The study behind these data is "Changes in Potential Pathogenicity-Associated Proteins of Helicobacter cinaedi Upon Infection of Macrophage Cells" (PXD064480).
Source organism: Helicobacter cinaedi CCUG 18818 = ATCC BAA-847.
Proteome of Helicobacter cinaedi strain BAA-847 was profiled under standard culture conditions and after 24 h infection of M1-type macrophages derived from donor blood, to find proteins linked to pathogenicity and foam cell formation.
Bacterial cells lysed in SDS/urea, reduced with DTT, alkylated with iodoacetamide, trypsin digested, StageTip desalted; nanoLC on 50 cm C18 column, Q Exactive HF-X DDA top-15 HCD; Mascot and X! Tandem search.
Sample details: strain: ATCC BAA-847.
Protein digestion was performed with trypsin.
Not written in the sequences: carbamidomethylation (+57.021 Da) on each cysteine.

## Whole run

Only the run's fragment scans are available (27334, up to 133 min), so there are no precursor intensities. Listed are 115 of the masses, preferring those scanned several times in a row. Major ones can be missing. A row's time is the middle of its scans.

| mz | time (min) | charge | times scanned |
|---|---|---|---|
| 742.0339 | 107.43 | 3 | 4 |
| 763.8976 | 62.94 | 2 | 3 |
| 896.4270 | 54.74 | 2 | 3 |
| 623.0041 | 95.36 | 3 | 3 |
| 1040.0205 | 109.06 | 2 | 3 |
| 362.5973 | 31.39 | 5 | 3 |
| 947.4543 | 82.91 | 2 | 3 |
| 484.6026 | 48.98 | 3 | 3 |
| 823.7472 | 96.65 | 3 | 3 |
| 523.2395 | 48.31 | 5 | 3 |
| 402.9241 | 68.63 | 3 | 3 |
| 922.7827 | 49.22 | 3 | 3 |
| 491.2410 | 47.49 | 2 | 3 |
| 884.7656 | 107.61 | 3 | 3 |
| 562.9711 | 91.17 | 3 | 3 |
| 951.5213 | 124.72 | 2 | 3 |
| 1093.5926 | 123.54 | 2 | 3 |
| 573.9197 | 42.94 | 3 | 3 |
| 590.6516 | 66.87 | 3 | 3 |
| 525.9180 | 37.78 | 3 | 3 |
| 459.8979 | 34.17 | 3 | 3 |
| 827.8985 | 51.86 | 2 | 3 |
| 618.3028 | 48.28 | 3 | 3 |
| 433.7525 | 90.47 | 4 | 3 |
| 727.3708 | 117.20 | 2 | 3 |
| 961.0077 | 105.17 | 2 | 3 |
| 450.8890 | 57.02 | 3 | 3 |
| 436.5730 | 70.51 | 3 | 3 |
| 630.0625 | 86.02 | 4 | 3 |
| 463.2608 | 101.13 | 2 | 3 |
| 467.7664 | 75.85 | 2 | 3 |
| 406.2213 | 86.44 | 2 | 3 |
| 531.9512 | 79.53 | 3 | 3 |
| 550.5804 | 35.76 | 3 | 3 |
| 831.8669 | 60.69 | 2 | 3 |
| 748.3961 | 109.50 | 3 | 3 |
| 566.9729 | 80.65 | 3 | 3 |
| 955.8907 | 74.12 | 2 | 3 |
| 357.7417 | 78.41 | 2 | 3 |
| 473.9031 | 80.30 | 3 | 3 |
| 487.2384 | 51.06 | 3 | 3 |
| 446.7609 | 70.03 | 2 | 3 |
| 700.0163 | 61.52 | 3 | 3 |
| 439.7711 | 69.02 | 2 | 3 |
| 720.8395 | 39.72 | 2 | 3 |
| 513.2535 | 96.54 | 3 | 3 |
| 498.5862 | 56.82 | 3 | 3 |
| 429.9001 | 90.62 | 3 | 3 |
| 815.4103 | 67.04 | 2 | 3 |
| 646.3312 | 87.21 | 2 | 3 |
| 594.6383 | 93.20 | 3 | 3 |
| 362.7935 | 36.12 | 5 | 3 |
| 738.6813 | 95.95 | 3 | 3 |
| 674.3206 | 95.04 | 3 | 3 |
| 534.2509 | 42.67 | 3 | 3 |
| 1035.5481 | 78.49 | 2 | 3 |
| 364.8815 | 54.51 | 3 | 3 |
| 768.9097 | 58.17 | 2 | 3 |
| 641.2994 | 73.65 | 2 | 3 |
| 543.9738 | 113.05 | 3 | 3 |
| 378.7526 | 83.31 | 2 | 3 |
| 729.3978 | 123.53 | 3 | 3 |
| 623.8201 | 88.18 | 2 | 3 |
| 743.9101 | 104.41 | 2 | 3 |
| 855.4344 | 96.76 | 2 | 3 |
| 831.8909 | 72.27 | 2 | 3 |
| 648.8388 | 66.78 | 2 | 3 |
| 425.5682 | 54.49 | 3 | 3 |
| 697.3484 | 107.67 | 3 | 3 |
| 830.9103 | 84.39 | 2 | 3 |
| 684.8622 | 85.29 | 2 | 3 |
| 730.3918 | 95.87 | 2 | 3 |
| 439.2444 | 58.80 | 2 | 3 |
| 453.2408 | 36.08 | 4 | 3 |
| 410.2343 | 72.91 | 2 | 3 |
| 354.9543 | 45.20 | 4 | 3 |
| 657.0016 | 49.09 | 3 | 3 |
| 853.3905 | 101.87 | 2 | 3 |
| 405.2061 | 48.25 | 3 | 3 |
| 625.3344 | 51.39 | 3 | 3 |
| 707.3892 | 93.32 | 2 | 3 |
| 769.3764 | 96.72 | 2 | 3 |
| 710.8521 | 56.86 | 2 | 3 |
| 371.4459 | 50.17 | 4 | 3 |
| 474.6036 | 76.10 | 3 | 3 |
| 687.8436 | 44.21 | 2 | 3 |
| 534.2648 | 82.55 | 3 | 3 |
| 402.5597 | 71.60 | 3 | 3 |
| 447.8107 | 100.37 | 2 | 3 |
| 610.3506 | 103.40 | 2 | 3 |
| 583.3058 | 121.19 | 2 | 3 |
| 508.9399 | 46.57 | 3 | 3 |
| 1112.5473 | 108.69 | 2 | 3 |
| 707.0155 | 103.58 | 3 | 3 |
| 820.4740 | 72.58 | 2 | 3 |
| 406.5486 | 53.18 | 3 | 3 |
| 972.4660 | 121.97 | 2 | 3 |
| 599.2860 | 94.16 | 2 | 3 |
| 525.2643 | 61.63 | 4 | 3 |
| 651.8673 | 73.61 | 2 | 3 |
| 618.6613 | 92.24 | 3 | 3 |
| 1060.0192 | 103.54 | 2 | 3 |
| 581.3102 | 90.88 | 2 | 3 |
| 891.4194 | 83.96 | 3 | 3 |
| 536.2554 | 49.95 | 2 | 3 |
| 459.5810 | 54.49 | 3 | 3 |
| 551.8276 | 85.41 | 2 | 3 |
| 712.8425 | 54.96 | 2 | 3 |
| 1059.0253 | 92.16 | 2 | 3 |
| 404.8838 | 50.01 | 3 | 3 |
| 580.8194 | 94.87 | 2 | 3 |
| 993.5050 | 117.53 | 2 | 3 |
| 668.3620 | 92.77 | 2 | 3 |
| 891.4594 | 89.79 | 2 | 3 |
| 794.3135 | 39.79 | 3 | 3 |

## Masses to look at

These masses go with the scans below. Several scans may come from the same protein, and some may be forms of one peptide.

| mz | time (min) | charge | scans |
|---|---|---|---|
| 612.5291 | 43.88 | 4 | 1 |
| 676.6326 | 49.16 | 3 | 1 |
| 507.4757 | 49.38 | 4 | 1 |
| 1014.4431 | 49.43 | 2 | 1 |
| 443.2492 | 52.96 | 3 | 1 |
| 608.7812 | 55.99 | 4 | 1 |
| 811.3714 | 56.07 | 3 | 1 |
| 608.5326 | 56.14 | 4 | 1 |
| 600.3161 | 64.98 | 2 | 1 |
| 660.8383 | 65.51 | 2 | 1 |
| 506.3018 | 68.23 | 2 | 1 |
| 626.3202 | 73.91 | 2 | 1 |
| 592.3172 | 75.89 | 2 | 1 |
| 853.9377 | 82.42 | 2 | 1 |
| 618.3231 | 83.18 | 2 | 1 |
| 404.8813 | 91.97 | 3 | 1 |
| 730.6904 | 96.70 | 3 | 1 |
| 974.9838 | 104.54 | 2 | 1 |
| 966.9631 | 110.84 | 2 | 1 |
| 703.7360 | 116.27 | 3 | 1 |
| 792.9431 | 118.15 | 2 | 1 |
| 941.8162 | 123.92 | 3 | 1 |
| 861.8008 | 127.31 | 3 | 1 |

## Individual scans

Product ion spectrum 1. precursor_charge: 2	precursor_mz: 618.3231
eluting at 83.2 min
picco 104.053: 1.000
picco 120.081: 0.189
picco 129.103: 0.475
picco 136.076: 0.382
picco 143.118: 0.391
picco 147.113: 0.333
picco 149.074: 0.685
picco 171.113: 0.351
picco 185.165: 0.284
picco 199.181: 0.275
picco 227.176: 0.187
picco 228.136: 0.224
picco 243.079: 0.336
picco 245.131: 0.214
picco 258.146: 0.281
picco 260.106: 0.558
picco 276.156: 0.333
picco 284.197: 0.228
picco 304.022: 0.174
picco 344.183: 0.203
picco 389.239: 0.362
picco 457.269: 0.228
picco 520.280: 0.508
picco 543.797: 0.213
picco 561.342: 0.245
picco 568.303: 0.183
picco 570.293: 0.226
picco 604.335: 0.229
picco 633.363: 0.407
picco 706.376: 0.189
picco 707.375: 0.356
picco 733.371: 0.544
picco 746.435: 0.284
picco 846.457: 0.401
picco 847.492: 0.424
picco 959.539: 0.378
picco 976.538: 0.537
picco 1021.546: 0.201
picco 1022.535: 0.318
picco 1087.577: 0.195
Ions assigned: 147.113 -> y1+, 276.156 -> y2+, 389.239 -> y3+, 520.280 -> y4+, 633.363 -> y5+, 847.492 -> y7+, 976.538 -> y8+, 260.106 -> b2+, 129.103 -> y1-H2O+, 258.146 -> y2-H2O+, 1087.577 -> y9-NH3+, 543.797 -> y9-H2O++, 243.079 -> b2-NH3+, 199.181 -> II-CO internal, 227.176 -> II internal, 245.131 -> IM internal, 344.183 -> ETI internal, 457.269 -> ETII internal, 104.053 -> Imm-M
Shortlist:
* MQETIIMIEK (prob. 0.99)
Protein: Replicative DNA helicase (dnaB, A0AAI8MMQ0)

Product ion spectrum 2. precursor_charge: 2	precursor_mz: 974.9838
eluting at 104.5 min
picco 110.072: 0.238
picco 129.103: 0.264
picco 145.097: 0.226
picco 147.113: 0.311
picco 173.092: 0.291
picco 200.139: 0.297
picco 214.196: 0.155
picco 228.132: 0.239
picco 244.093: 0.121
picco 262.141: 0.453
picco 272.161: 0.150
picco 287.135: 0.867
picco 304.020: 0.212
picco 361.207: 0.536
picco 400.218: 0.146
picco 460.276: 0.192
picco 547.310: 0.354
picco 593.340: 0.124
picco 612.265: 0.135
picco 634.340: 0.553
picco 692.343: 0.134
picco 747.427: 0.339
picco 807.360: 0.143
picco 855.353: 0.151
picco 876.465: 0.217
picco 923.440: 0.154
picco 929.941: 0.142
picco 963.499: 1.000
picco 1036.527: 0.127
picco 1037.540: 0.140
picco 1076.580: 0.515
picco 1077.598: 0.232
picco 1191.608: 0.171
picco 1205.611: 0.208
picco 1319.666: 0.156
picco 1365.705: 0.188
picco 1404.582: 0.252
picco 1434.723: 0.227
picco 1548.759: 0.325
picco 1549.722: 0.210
Ions assigned: 147.113 -> y1+, 262.141 -> y2+, 361.207 -> y3+, 460.276 -> y4+, 547.310 -> y5+, 634.340 -> y6+, 747.427 -> y7+, 876.465 -> y8+, 963.499 -> y9+, 1076.580 -> y10+, 1205.611 -> y11+, 1319.666 -> y12+, 1548.759 -> y14+, 173.092 -> b2+, 287.135 -> b3+, 400.218 -> b4+, 129.103 -> y1-H2O+, 612.265 -> b6-NH3+, 855.353 -> b8-NH3+, 145.097 -> a2+, 200.139 -> NL-CO internal, 228.132 -> NL internal, 244.093 -> NE internal
Shortlist:
* TANLNDNEISELSSVVDK with an M+1 precursor (prob. 0.98)
Protein: Replicative DNA helicase (dnaB, A0AAI8MMQ0)

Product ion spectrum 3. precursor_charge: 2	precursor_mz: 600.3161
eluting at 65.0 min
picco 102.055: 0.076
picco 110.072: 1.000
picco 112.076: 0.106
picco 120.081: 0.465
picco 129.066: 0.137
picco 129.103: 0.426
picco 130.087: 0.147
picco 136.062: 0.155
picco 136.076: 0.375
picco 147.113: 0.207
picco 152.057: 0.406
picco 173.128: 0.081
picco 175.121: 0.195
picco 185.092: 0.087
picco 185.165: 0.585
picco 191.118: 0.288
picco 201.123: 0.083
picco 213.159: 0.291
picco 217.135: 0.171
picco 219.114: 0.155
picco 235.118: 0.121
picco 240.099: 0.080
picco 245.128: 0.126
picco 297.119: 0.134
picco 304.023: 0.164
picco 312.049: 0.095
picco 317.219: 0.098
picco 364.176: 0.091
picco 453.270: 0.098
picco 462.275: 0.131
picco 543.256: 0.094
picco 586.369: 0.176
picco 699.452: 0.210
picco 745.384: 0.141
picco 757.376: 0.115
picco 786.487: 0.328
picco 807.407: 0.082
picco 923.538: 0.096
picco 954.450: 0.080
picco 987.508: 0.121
Ions assigned: 175.121 -> y1+, 586.369 -> y5+, 699.452 -> y6+, 786.487 -> y7+, 923.538 -> y8+, 462.275 -> y8++, 453.270 -> y8-H2O++, 102.055 -> a1+, 110.072 -> Imm-H
Shortlist:
* EM[+15.9949]HSLANLLR (prob. 0.99)
Protein: Replicative DNA helicase (dnaB, A0AAI8MMQ0)

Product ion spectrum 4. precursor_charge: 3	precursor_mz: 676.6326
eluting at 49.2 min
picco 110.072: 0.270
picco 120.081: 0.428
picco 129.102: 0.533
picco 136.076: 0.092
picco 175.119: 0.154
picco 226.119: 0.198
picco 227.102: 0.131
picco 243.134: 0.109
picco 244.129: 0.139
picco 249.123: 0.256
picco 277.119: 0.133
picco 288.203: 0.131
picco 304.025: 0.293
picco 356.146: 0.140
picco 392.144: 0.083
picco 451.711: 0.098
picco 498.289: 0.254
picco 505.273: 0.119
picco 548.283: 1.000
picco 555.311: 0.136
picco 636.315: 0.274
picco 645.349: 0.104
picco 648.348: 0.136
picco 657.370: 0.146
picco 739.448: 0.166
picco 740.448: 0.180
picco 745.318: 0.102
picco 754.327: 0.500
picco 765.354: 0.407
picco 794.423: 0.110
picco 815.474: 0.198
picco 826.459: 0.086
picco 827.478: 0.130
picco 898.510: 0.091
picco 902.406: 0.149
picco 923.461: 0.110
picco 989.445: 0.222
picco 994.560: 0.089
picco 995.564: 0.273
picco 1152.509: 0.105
Ions assigned: 175.119 -> y1+, 505.273 -> y4+, 636.315 -> y5+, 765.354 -> y6+, 902.406 -> y7+, 451.711 -> y7++, 989.445 -> y8+, 1152.509 -> y9+, 754.327 -> y12++, 277.119 -> b2+, 392.144 -> b3+, 745.318 -> y12-H2O++, 249.123 -> a2+, 227.102 -> PE internal, 244.129 -> DK internal, 356.146 -> PEE internal, 110.072 -> Imm-H, 120.081 -> Imm-F, 136.076 -> Imm-Y
Shortlist:
* FEDKPEEYSHEMTQTR with an M+1 precursor (prob. 0.99)
Protein: Replicative DNA helicase (dnaB, A0AAI8MMQ0)

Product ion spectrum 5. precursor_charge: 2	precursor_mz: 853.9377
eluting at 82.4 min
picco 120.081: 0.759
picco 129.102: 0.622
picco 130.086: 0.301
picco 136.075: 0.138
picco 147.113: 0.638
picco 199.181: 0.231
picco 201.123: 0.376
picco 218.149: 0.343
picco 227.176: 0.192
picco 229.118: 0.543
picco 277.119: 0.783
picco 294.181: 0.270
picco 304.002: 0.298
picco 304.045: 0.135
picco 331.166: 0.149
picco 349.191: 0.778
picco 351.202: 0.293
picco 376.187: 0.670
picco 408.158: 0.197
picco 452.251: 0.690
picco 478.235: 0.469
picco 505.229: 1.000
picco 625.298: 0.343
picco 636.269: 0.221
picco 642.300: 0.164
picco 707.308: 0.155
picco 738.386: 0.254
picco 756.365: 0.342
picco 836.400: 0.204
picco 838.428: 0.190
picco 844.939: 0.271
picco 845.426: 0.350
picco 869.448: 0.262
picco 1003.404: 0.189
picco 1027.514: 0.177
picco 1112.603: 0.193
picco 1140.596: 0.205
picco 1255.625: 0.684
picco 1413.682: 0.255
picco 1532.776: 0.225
Ions assigned: 147.113 -> y1+, 294.181 -> y2+, 351.202 -> y3+, 452.251 -> y4+, 838.428 -> y8+, 756.365 -> b6+, 869.448 -> b7+, 1027.514 -> b9+, 1140.596 -> b10+, 1255.625 -> b11+, 1413.682 -> b13+, 129.102 -> y1-H2O+, 130.086 -> y1-NH3+, 1112.603 -> a10+, 844.939 -> parent-H2O++, 845.426 -> parent-NH3++, 120.081 -> Imm-F
Shortlist:
* NRENLELTGLDTGFK (prob. 0.99)
Protein: Replicative DNA helicase (dnaB, A0AAI8MMQ0)

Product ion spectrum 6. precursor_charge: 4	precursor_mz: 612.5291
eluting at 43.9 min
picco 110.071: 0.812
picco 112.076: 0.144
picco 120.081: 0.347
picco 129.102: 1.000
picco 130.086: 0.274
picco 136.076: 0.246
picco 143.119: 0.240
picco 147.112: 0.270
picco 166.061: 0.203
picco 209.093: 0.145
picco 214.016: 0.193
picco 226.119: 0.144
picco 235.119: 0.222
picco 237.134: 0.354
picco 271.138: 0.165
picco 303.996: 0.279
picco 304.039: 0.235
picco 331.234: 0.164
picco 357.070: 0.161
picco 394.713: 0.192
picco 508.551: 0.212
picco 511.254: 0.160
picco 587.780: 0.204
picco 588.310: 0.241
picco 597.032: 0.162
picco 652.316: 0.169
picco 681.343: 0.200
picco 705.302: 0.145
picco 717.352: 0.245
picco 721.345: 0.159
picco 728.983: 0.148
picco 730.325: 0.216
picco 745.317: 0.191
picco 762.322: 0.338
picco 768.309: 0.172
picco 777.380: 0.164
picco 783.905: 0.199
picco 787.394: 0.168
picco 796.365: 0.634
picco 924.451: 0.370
Ions assigned: 652.316 -> y5+, 762.322 -> y12++, 508.551 -> y12+++, 681.343 -> b5+, 796.365 -> b6+, 924.451 -> b7+, 511.254 -> b8++, 588.310 -> y5-CH4SO+, 717.352 -> y6-CH4SO+, 730.325 -> y12-CH4SO++, 110.071 -> Imm-H, 120.081 -> Imm-F, 136.076 -> Imm-Y
Shortlist:
* FTRFEDKPEEYSHEM[+15.9949]TQTR (prob. 0.90)
Protein: Replicative DNA helicase (dnaB, A0AAI8MMQ0)

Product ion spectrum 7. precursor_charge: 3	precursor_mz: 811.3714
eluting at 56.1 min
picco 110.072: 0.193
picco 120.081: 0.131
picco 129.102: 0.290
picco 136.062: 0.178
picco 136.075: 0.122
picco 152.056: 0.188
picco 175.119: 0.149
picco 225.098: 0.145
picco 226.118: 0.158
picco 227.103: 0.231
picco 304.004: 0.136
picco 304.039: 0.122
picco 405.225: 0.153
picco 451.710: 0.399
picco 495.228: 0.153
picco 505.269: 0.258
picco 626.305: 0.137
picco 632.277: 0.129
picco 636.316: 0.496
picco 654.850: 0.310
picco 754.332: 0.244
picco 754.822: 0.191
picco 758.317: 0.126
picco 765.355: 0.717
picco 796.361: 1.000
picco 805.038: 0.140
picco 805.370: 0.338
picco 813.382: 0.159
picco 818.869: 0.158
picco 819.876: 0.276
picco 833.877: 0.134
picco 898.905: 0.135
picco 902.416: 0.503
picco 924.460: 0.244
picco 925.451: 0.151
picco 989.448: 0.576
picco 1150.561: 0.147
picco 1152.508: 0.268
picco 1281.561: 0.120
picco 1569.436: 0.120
Ions assigned: 175.119 -> y1+, 505.269 -> y4+, 636.316 -> y5+, 765.355 -> y6+, 902.416 -> y7+, 451.710 -> y7++, 989.448 -> y8+, 495.228 -> y8++, 1152.508 -> y9+, 1281.561 -> y10+, 754.332 -> y12++, 405.225 -> b3+, 796.361 -> b6+, 924.460 -> b7+, 1150.561 -> b9+, 833.877 -> b13++, 632.277 -> y10-H2O++, 805.038 -> parent-H2O+++, 805.370 -> parent-NH3+++, 225.098 -> SH internal, 227.103 -> PE internal, 110.072 -> Imm-H, 120.081 -> Imm-F, 136.075 -> Imm-Y
Shortlist:
* FTRFEDKPEEYSHEMTQTR with an M+1 precursor (prob. 0.99)
Protein: Replicative DNA helicase (dnaB, A0AAI8MMQ0)

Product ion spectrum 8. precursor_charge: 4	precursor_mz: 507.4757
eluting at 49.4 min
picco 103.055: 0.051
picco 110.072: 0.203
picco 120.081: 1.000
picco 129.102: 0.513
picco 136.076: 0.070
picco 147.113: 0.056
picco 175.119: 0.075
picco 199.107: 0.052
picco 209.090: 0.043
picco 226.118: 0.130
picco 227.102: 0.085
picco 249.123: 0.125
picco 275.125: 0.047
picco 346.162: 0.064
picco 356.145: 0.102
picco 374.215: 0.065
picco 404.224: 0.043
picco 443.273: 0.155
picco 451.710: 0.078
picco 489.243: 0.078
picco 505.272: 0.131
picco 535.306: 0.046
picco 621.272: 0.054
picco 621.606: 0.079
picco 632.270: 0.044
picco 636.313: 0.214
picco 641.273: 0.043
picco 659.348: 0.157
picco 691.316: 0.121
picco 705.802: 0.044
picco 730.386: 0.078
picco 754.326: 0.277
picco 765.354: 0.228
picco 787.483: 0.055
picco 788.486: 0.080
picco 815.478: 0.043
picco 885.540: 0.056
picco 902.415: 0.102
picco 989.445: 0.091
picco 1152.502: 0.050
Ions assigned: 175.119 -> y1+, 404.224 -> y3+, 505.272 -> y4+, 636.313 -> y5+, 765.354 -> y6+, 902.415 -> y7+, 451.710 -> y7++, 989.445 -> y8+, 1152.502 -> y9+, 641.273 -> y10++, 705.802 -> y11++, 754.326 -> y12++, 632.270 -> y10-H2O++, 249.123 -> a2+, 199.107 -> PE-CO internal, 209.090 -> PE-H2O internal, 227.102 -> PE internal, 356.145 -> PEE internal, 110.072 -> Imm-H, 120.081 -> Imm-F, 136.076 -> Imm-Y
Shortlist:
* FEDKPEEYSHEMTQTR (prob. 0.99)
Protein: Replicative DNA helicase (dnaB, A0AAI8MMQ0)

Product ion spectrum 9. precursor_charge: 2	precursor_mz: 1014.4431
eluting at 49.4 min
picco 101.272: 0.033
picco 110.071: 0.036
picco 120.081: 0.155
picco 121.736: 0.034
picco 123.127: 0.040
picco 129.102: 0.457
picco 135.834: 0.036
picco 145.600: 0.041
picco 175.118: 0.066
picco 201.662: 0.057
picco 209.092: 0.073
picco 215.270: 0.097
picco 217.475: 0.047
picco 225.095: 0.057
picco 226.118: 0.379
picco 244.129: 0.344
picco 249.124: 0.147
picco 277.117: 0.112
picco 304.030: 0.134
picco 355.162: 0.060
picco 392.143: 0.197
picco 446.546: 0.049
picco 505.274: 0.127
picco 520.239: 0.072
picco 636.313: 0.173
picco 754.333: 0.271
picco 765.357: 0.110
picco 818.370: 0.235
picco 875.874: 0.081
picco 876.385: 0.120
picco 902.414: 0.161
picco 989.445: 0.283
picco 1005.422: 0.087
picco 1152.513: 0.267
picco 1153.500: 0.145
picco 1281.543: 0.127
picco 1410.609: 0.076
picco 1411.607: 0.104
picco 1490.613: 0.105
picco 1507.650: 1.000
Ions assigned: 175.118 -> y1+, 505.274 -> y4+, 636.313 -> y5+, 765.357 -> y6+, 902.414 -> y7+, 989.445 -> y8+, 1152.513 -> y9+, 1281.543 -> y10+, 1410.609 -> y11+, 1507.650 -> y12+, 754.333 -> y12++, 818.370 -> y13++, 875.874 -> y14++, 277.117 -> b2+, 392.143 -> b3+, 520.239 -> b4+, 1490.613 -> y12-NH3+, 249.124 -> a2+, 1005.422 -> parent-NH3++, 244.129 -> DK internal, 110.071 -> Imm-H, 120.081 -> Imm-F, 1411.607 -> y11+ iso1
Shortlist:
* FEDKPEEYSHEMTQTR with an M+1 precursor (prob. 0.99)
Protein: Replicative DNA helicase (dnaB, A0AAI8MMQ0)

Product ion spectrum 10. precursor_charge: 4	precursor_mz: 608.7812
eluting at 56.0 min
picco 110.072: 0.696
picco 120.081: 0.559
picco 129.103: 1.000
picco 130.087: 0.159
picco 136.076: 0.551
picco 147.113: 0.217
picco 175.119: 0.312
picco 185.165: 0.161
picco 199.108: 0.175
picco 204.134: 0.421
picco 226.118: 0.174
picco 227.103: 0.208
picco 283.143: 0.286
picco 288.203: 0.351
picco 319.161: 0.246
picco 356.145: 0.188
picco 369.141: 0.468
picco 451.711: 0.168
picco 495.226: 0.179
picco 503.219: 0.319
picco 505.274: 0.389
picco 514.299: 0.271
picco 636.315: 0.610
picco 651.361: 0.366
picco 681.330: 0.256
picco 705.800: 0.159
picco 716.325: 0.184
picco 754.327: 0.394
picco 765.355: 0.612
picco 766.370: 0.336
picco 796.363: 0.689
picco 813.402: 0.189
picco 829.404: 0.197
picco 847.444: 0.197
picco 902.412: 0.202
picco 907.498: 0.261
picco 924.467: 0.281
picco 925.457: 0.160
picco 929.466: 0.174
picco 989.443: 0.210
Ions assigned: 175.119 -> y1+, 505.274 -> y4+, 636.315 -> y5+, 765.355 -> y6+, 902.412 -> y7+, 451.711 -> y7++, 989.443 -> y8+, 495.226 -> y8++, 705.800 -> y11++, 754.327 -> y12++, 503.219 -> y12+++, 681.330 -> b5+, 796.363 -> b6+, 924.467 -> b7+, 199.108 -> PE-CO internal, 227.103 -> PE internal, 356.145 -> PEE internal, 110.072 -> Imm-H, 120.081 -> Imm-F, 136.076 -> Imm-Y
Shortlist:
* FTRFEDKPEEYSHEMTQTR with an M+1 precursor (prob. 0.99)
Protein: Replicative DNA helicase (dnaB, A0AAI8MMQ0)

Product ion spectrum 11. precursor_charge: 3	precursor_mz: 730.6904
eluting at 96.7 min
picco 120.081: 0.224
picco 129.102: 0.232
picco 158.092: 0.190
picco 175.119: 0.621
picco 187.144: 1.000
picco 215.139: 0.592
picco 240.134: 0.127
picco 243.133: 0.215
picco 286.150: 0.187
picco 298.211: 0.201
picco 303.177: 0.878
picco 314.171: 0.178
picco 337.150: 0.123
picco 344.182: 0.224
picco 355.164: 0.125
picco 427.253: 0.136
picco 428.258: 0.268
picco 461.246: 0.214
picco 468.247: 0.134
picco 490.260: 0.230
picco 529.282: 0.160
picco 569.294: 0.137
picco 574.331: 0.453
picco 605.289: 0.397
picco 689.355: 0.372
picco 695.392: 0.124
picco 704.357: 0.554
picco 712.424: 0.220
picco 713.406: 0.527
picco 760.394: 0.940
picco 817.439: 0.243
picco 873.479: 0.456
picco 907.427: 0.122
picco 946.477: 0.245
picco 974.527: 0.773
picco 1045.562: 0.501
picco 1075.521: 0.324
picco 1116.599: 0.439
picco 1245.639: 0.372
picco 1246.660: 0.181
Ions assigned: 175.119 -> y1+, 490.260 -> y4+, 605.289 -> y5+, 704.357 -> y6+, 817.439 -> y7+, 946.477 -> y8+, 1075.521 -> y9+, 158.092 -> y1-NH3+, 240.134 -> b2-H2O+
Shortlist:
* EKSLDNNQSVEEIVDEVSR (prob. 0.90)
Protein: Replicative DNA helicase (dnaB, A0AAI8MMQ0)
Looks chimeric with: TLEAATIADLGSAAR (2+, m/z 730.39): 215.139 -> b2+, 344.182 -> b3+, 461.246 -> y5+, 574.331 -> y6+, 689.355 -> y7+, 760.394 -> y8+, 873.479 -> y9+, 974.527 -> y10+, 1045.562 -> y11+, 1116.599 -> y12+, 1245.639 -> y13+

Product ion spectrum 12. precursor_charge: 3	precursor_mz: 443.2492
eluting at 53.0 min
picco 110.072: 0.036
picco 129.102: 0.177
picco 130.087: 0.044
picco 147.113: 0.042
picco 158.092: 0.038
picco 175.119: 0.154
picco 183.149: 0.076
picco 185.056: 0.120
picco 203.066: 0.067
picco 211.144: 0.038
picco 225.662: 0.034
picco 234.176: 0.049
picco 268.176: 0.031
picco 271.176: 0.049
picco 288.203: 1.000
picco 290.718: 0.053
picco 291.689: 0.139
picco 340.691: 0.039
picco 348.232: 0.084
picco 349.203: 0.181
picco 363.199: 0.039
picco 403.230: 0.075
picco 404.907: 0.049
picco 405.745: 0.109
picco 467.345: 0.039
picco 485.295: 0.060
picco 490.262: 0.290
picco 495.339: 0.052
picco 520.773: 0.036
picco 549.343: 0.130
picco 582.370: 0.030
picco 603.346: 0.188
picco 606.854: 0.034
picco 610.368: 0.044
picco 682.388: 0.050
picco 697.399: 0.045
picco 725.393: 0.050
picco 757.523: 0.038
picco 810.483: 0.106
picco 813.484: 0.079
Ions assigned: 175.119 -> y1+, 288.203 -> y2+, 403.230 -> y3+, 490.262 -> y4+, 603.346 -> y5+, 813.484 -> y7+, 485.295 -> y8++, 549.343 -> y9++, 606.854 -> y10++, 404.907 -> y10+++, 725.393 -> b6+, 363.199 -> b6++, 520.773 -> b9++, 158.092 -> y1-NH3+, 271.176 -> y2-NH3+, 203.066 -> a2+, 697.399 -> a6+, 183.149 -> PI-CO internal, 211.144 -> PI internal, 495.339 -> KRPI internal
Shortlist:
* DDKRPILSDLR (prob. 0.99)
Protein: Replicative DNA helicase (dnaB, A0AAI8MMQ0)

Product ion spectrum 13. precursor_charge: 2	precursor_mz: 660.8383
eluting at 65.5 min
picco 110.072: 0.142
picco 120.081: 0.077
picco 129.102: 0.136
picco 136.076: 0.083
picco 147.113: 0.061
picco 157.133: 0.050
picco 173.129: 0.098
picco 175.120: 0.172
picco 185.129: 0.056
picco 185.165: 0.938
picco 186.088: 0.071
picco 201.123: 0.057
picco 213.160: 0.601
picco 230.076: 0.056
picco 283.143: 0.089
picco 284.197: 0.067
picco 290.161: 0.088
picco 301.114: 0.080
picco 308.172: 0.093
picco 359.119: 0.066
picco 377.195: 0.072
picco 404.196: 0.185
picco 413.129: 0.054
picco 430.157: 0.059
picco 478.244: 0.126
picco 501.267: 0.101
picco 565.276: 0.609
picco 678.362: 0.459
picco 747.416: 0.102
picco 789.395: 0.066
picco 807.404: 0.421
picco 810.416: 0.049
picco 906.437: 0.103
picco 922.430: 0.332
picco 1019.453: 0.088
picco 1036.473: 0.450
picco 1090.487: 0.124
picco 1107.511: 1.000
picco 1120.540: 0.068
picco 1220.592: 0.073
Ions assigned: 175.120 -> y1+, 377.195 -> y3+, 478.244 -> y4+, 565.276 -> y5+, 678.362 -> y6+, 807.404 -> y7+, 922.430 -> y8+, 1036.473 -> y9+, 1107.511 -> y10+, 1220.592 -> y11+, 213.160 -> b2+, 284.197 -> b3+, 789.395 -> y7-H2O+, 1019.453 -> y9-NH3+, 1090.487 -> y10-NH3+, 185.165 -> a2+, 157.133 -> LA-CO internal, 173.129 -> IS-CO internal, 185.129 -> LA internal, 186.088 -> AN internal, 201.123 -> IS internal, 230.076 -> ND internal, 301.114 -> AND internal, 359.119 -> NDE internal, 430.157 -> ANDE internal
Shortlist:
* VLANDEISTMAR with an M+1 precursor (prob. 0.90)
Protein: Methyl-accepting chemotaxis protein (HCBAA847_2185, A0AAI8MPP3)

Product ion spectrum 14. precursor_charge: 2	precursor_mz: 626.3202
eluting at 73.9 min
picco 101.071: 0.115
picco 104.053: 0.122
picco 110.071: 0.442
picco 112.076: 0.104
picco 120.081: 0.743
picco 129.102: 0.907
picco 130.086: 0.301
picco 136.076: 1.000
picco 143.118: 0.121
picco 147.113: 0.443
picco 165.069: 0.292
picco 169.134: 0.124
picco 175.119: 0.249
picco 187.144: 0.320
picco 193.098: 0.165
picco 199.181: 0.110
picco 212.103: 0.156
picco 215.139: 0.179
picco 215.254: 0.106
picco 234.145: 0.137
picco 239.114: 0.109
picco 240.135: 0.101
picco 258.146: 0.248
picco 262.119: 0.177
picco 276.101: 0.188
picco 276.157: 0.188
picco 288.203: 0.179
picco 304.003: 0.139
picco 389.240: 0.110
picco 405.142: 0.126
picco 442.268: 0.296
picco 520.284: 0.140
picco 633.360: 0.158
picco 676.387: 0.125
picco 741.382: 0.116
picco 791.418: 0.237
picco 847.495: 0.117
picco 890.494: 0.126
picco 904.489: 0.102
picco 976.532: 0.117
Against scan 1, the neutral mass is about 15.99 Da heavier. The peaks in common include scan 1's y1+, y2+, y3+, y4+, y5+, y7+ and y8+. Shifted by that mass: that scan's b2+ to 276.101.
Ions assigned: 147.113 -> y1+, 276.157 -> y2+, 389.240 -> y3+, 520.284 -> y4+, 633.360 -> y5+, 847.495 -> y7+, 976.532 -> y8+, 276.101 -> b2+, 405.142 -> b3+, 129.102 -> y1-H2O+, 130.086 -> y1-NH3+, 258.146 -> y2-H2O+, 212.103 -> b2-CH4SO+, 101.071 -> Imm-Q, 104.053 -> Imm-M
Shortlist:
* M[+15.9949]QETIIMIEK (prob. 0.99)
Protein: Replicative DNA helicase (dnaB, A0AAI8MMQ0)

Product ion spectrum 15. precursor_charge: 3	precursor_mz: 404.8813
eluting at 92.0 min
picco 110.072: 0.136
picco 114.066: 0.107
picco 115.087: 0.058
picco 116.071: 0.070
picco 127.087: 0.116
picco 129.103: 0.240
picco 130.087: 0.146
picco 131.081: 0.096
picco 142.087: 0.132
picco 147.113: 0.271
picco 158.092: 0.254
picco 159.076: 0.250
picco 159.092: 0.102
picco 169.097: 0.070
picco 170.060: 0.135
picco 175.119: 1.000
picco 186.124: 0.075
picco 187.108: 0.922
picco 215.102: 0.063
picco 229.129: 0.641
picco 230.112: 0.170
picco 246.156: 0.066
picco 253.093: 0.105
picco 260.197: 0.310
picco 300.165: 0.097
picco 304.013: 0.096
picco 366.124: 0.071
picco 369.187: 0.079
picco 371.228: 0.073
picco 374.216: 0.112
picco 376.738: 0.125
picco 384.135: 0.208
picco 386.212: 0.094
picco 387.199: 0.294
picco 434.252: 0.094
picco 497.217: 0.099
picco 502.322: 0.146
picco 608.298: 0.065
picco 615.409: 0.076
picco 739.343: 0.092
Ions assigned: 147.113 -> y1+, 260.197 -> y2+, 502.322 -> y4+, 615.409 -> y5+, 376.738 -> y6++, 434.252 -> y7++, 215.102 -> b2+, 129.103 -> y1-H2O+, 130.087 -> y1-NH3+, 371.228 -> y3-H2O+, 187.108 -> a2+, 384.135 -> MDH internal, 497.217 -> MDHI internal, 110.072 -> Imm-H
Shortlist:
* DVMDHIIELK (prob. 0.99)
Protein: Replicative DNA helicase (dnaB, A0AAI8MMQ0)

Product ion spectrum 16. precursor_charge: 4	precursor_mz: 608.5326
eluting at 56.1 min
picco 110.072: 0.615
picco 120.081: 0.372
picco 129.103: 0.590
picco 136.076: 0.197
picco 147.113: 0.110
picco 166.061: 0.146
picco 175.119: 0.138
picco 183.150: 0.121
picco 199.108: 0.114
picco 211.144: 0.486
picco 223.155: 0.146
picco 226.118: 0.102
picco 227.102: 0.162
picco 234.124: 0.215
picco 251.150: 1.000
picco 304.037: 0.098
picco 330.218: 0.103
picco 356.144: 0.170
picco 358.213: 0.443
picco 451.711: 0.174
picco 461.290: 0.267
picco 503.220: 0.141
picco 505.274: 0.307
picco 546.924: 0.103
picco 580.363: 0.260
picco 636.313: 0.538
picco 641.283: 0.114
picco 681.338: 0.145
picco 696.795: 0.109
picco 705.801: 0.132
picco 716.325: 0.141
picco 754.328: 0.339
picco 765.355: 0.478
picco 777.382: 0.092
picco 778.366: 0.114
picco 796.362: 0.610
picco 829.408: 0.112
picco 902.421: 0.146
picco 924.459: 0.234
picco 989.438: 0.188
Against scan 6, this peptide measures about 15.99 Da lighter. The peaks in common include that scan's b5+, b6+ and b7+. Shifted by that mass, divided by the ion's charge: that scan's y12++ to 754.328, y12+++ to 503.220.
Ions assigned: 175.119 -> y1+, 505.274 -> y4+, 636.313 -> y5+, 765.355 -> y6+, 902.421 -> y7+, 451.711 -> y7++, 989.438 -> y8+, 641.283 -> y10++, 705.801 -> y11++, 754.328 -> y12++, 503.220 -> y12+++, 681.338 -> b5+, 796.362 -> b6+, 924.459 -> b7+, 696.795 -> y11-H2O++, 199.108 -> PE-CO internal, 227.102 -> PE internal, 356.144 -> PEE internal, 110.072 -> Imm-H, 120.081 -> Imm-F, 136.076 -> Imm-Y
Shortlist:
* FTRFEDKPEEYSHEMTQTR (prob. 0.99)
Protein: Replicative DNA helicase (dnaB, A0AAI8MMQ0)

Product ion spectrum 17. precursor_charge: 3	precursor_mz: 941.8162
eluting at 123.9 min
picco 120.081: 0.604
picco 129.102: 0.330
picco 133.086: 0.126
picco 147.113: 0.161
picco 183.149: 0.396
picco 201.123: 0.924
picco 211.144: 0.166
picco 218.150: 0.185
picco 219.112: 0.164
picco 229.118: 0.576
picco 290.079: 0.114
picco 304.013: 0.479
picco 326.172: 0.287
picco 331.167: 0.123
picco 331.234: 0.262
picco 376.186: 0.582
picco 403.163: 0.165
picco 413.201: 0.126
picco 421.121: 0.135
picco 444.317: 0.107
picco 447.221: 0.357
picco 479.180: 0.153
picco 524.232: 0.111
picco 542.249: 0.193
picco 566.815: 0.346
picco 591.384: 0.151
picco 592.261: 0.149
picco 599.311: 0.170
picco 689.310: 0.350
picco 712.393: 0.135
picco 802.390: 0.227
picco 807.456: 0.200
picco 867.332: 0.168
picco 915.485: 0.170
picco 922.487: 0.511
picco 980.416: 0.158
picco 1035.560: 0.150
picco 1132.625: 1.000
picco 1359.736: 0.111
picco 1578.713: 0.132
Ions assigned: 147.113 -> y1+, 218.150 -> y2+, 331.234 -> y3+, 444.317 -> y4+, 591.384 -> y5+, 807.456 -> y7+, 922.487 -> y8+, 1035.560 -> y9+, 1132.625 -> y10+, 566.815 -> y10++, 1359.736 -> y12+, 229.118 -> b2+, 376.186 -> b3+, 447.221 -> b4+, 867.332 -> b7+, 980.416 -> b8+, 1578.713 -> b13+, 129.102 -> y1-H2O+, 201.123 -> a2+, 183.149 -> LP-CO internal, 211.144 -> LP internal, 219.112 -> FA internal, 290.079 -> CE internal, 326.172 -> PID internal, 403.163 -> CEI internal, 413.201 -> PIDS internal, 421.121 -> MCE internal, 479.180 -> DSEF internal, 689.310 -> PIDSEF internal, 120.081 -> Imm-F
Shortlist:
* DIFAMCEILNKENLPIDSEFILAK (prob. 0.99)
Protein: Replicative DNA helicase (dnaB, A0AAI8MMQ0)

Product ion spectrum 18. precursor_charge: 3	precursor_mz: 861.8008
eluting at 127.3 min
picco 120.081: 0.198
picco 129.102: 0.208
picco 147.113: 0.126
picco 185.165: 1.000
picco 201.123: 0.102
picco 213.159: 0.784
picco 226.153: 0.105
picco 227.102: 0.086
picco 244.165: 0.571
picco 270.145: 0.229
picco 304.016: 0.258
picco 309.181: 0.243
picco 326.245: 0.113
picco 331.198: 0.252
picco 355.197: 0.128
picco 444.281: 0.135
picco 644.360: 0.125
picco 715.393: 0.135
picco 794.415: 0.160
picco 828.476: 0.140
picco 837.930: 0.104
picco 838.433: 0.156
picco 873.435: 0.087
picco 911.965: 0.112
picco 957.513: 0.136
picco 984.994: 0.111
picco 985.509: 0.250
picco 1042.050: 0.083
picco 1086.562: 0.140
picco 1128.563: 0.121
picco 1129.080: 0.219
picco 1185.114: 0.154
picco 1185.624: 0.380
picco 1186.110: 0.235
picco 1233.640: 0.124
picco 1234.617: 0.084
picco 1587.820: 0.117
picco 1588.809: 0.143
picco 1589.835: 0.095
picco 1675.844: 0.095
Ions assigned: 147.113 -> y1+, 244.165 -> y2+, 331.198 -> y3+, 444.281 -> y4+, 644.360 -> y6+, 715.393 -> y7+, 828.476 -> y8+, 957.513 -> y9+, 1086.562 -> y10+, 1233.640 -> y11+, 1587.820 -> y14+, 794.415 -> y14++, 837.930 -> y15++, 984.994 -> y17++, 1128.563 -> y20++, 1185.114 -> y21++, 213.159 -> b2+, 326.245 -> b3+, 129.102 -> y1-H2O+, 226.153 -> y2-H2O+, 185.165 -> a2+, 201.123 -> LS internal, 227.102 -> PE internal, 355.197 -> PEK internal, 120.081 -> Imm-F, 838.433 -> y15++ iso1, 1185.624 -> y21++ iso1
Shortlist:
* IVLSSIFFSPEKFEEIAAELSPK with an M+2 precursor (prob. 0.99)
Protein: Replicative DNA helicase (dnaB, A0AAI8MMQ0)

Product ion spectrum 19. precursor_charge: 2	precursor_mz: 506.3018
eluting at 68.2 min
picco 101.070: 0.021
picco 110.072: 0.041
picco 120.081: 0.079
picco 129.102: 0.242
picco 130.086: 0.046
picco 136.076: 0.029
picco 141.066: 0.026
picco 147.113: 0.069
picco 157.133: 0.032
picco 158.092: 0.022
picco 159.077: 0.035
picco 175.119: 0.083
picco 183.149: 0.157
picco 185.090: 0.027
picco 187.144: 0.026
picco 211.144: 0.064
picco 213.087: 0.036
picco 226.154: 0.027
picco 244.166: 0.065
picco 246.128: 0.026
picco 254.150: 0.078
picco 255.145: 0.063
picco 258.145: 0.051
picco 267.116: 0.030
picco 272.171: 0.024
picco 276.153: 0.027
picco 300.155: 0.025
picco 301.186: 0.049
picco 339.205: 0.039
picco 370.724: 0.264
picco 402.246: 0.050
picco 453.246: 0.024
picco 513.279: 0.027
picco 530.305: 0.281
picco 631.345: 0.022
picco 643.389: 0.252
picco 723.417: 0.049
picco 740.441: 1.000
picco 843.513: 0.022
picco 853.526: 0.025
Ions assigned: 175.119 -> y1+, 402.246 -> y3+, 530.305 -> y4+, 643.389 -> y5+, 740.441 -> y6+, 370.724 -> y6++, 853.526 -> y7+, 159.077 -> b2+, 158.092 -> y1-NH3+, 513.279 -> y4-NH3+, 723.417 -> y6-NH3+, 141.066 -> b2-H2O+, 254.150 -> b3-H2O+, 244.166 -> a3+, 183.149 -> IP-CO internal, 211.144 -> IP internal, 339.205 -> PLQ internal, 453.246 -> PLQN internal, 101.070 -> Imm-Q
Shortlist:
* ASIPLQNLR (prob. 0.99)
Protein: Replicative DNA helicase (dnaB, A0AAI8MMQ0)

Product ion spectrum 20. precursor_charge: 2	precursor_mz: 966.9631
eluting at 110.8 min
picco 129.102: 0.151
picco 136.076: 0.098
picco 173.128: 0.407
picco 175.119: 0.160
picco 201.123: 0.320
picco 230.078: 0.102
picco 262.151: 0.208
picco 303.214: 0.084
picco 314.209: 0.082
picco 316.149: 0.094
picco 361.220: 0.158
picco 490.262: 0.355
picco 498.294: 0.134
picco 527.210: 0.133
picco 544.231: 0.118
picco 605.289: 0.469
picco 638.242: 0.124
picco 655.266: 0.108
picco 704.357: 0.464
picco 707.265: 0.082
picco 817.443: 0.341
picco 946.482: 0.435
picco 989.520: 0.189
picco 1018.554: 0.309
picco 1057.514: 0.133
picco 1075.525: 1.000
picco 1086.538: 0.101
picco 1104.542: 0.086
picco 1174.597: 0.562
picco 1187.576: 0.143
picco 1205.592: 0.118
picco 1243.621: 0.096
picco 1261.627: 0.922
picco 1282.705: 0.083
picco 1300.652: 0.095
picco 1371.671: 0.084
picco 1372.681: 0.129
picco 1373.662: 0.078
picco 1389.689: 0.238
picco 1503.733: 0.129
Against scan 11, the neutral mass is about 257.14 Da lighter. Recurring here: scan 11's y1+, y4+, y5+, y6+, y7+, y8+ and y9+.
Ions assigned: 175.119 -> y1+, 262.151 -> y2+, 361.220 -> y3+, 490.262 -> y4+, 605.289 -> y5+, 704.357 -> y6+, 817.443 -> y7+, 946.482 -> y8+, 1075.525 -> y9+, 1174.597 -> y10+, 1261.627 -> y11+, 1389.689 -> y12+, 1503.733 -> y13+, 201.123 -> b2+, 316.149 -> b3+, 544.231 -> b5+, 1057.514 -> y9-H2O+, 1243.621 -> y11-H2O+, 1371.671 -> y12-H2O+, 527.210 -> b5-NH3+, 655.266 -> b6-NH3+, 173.128 -> a2+, 230.078 -> DN internal, 1372.681 -> y12-H2O+ iso1
Shortlist:
* SLDNNQSVEEIVDEVSR (prob. 0.99)
Protein: Replicative DNA helicase (dnaB, A0AAI8MMQ0)

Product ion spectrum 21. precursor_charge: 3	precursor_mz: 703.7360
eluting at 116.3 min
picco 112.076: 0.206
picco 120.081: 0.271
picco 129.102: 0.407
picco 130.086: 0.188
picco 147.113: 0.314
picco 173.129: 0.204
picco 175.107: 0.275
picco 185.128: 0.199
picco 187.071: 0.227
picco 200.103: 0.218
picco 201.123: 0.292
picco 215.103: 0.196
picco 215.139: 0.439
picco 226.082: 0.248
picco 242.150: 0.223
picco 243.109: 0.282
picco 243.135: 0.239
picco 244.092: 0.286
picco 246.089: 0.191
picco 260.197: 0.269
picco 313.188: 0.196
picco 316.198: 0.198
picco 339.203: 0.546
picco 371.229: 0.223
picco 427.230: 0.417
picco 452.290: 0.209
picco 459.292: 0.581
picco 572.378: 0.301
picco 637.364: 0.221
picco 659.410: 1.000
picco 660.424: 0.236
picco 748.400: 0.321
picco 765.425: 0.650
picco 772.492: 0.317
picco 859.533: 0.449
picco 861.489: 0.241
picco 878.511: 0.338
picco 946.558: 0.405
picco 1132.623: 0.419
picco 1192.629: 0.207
Ions assigned: 147.113 -> y1+, 260.197 -> y2+, 459.292 -> y4+, 572.378 -> y5+, 659.410 -> y6+, 772.492 -> y7+, 946.558 -> y9+, 1132.623 -> y11+, 185.128 -> b2+, 427.230 -> b4+, 637.364 -> b6+, 765.425 -> b7+, 878.511 -> b8+, 129.102 -> y1-H2O+, 130.086 -> y1-NH3+, 371.229 -> y3-NH3+, 748.400 -> b7-NH3+, 861.489 -> b8-NH3+, 173.129 -> SL-CO internal, 187.071 -> DA internal, 200.103 -> AQ internal, 201.123 -> SL internal, 215.103 -> VD internal, 242.150 -> LQ internal, 243.109 -> NQ internal, 313.188 -> IAQ internal, 339.203 -> QPL internal, 452.290 -> PLQI internal
Shortlist:
* LANQPLQIVDASSLSIAQLK (prob. 0.99)
Protein: Replicative DNA helicase (dnaB, A0AAI8MMQ0)

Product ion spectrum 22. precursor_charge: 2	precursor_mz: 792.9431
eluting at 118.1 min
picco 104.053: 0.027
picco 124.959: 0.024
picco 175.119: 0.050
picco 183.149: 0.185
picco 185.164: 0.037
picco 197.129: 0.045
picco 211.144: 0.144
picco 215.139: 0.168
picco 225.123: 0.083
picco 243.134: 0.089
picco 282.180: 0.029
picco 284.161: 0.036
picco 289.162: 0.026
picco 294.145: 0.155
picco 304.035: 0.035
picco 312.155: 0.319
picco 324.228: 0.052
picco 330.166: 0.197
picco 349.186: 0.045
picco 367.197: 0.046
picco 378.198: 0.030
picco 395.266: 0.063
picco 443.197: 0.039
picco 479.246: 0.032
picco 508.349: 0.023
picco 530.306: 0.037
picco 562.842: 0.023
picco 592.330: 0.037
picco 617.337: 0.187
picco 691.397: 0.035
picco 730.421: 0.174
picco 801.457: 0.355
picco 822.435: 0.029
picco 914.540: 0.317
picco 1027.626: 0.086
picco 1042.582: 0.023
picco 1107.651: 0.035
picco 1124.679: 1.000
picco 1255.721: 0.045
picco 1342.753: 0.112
Ions assigned: 175.119 -> y1+, 289.162 -> y2+, 530.306 -> y4+, 617.337 -> y5+, 730.421 -> y6+, 801.457 -> y7+, 914.540 -> y8+, 1027.626 -> y9+, 1124.679 -> y10+, 562.842 -> y10++, 1255.721 -> y11+, 1342.753 -> y12+, 243.134 -> b2+, 330.166 -> b3+, 1107.651 -> y10-NH3+, 225.123 -> b2-H2O+, 312.155 -> b3-H2O+, 443.197 -> b4-H2O+, 215.139 -> a2+, 183.149 -> PI-CO internal, 211.144 -> PI internal, 324.228 -> PII internal, 395.266 -> PIIA internal, 508.349 -> PIIAL internal, 104.053 -> Imm-M
Shortlist:
* ELSMPIIALSQLNR (prob. 0.99)
Protein: Replicative DNA helicase (dnaB, A0AAI8MMQ0)

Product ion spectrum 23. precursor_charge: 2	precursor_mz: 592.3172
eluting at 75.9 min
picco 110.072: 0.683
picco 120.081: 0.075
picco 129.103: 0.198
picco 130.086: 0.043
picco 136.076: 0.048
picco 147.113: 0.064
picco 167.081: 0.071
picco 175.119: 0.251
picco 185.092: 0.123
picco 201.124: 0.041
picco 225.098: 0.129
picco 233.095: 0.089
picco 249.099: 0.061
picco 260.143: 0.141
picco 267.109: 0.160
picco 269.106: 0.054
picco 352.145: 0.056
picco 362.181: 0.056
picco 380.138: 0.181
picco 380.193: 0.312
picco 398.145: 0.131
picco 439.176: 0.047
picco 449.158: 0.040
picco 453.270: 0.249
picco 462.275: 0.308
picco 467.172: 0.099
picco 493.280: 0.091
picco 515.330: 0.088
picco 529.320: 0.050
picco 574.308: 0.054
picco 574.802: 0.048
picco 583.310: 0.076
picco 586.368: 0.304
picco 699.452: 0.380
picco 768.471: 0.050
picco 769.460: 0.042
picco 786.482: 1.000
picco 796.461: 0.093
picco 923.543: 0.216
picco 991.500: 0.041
Compared with scan 3, the neutral mass is about 16.00 Da lighter. Shared peaks include scan 3's y1+, y5+, y6+, y7+, y8+ and y8++.
Ions assigned: 175.119 -> y1+, 515.330 -> y4+, 586.368 -> y5+, 699.452 -> y6+, 786.482 -> y7+, 923.543 -> y8+, 462.275 -> y8++, 398.145 -> b3+, 768.471 -> y7-H2O+, 769.460 -> y7-NH3+, 453.270 -> y8-H2O++, 380.138 -> b3-H2O+, 467.172 -> b4-H2O+, 991.500 -> b9-H2O+, 233.095 -> a2+, 583.310 -> parent-H2O++, 201.124 -> SL internal, 225.098 -> HS internal, 269.106 -> MH internal, 110.072 -> Imm-H
Shortlist:
* EMHSLANLLR (prob. 0.99)
Protein: Replicative DNA helicase (dnaB, A0AAI8MMQ0)

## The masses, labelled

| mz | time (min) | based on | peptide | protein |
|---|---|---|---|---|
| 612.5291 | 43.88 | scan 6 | FTRFEDKPEEYSHEM[+15.9949]TQTR | dnaB |
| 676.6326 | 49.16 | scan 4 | FEDKPEEYSHEMTQTR with an M+1 precursor | dnaB |
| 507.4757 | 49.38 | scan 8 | FEDKPEEYSHEMTQTR | dnaB |
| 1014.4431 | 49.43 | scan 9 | FEDKPEEYSHEMTQTR with an M+1 precursor | dnaB |
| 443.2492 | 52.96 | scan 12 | DDKRPILSDLR | dnaB |
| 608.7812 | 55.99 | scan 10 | FTRFEDKPEEYSHEMTQTR with an M+1 precursor | dnaB |
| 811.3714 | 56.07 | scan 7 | FTRFEDKPEEYSHEMTQTR with an M+1 precursor | dnaB |
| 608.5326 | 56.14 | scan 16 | FTRFEDKPEEYSHEMTQTR | dnaB |
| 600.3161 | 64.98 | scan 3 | EM[+15.9949]HSLANLLR | dnaB |
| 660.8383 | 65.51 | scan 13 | VLANDEISTMAR with an M+1 precursor | Methyl-accepting chemotaxis protein (A0AAI8MPP3) |
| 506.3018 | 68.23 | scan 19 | ASIPLQNLR | dnaB |
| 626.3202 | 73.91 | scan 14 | M[+15.9949]QETIIMIEK | dnaB |
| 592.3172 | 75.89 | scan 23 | EMHSLANLLR | dnaB |
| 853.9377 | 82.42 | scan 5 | NRENLELTGLDTGFK | dnaB |
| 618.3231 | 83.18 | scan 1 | MQETIIMIEK | dnaB |
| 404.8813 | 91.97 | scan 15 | DVMDHIIELK | dnaB |
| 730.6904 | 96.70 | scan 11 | EKSLDNNQSVEEIVDEVSR | dnaB |
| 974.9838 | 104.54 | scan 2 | TANLNDNEISELSSVVDK with an M+1 precursor | dnaB |
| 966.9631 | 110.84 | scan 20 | SLDNNQSVEEIVDEVSR | dnaB |
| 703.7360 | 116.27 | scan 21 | LANQPLQIVDASSLSIAQLK | dnaB |
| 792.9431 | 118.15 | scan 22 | ELSMPIIALSQLNR | dnaB |
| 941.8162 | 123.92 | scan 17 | DIFAMCEILNKENLPIDSEFILAK | dnaB |
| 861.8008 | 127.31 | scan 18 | IVLSSIFFSPEKFEEIAAELSPK with an M+2 precursor | dnaB |

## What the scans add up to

- Scans 1, 2, 3, 4, 5, 6, 7, 8, 9, 10, 11, 12, 14, 15, 16, 17, 18, 19, 20, 21, 22 and 23: 15 peptides of Replicative DNA helicase (dnaB, A0AAI8MMQ0). These scans cover residues 1-33, 42-65, 104-132, 155-179, 243-289, 339-352, 358-368 and 445-463 of its 493 residues.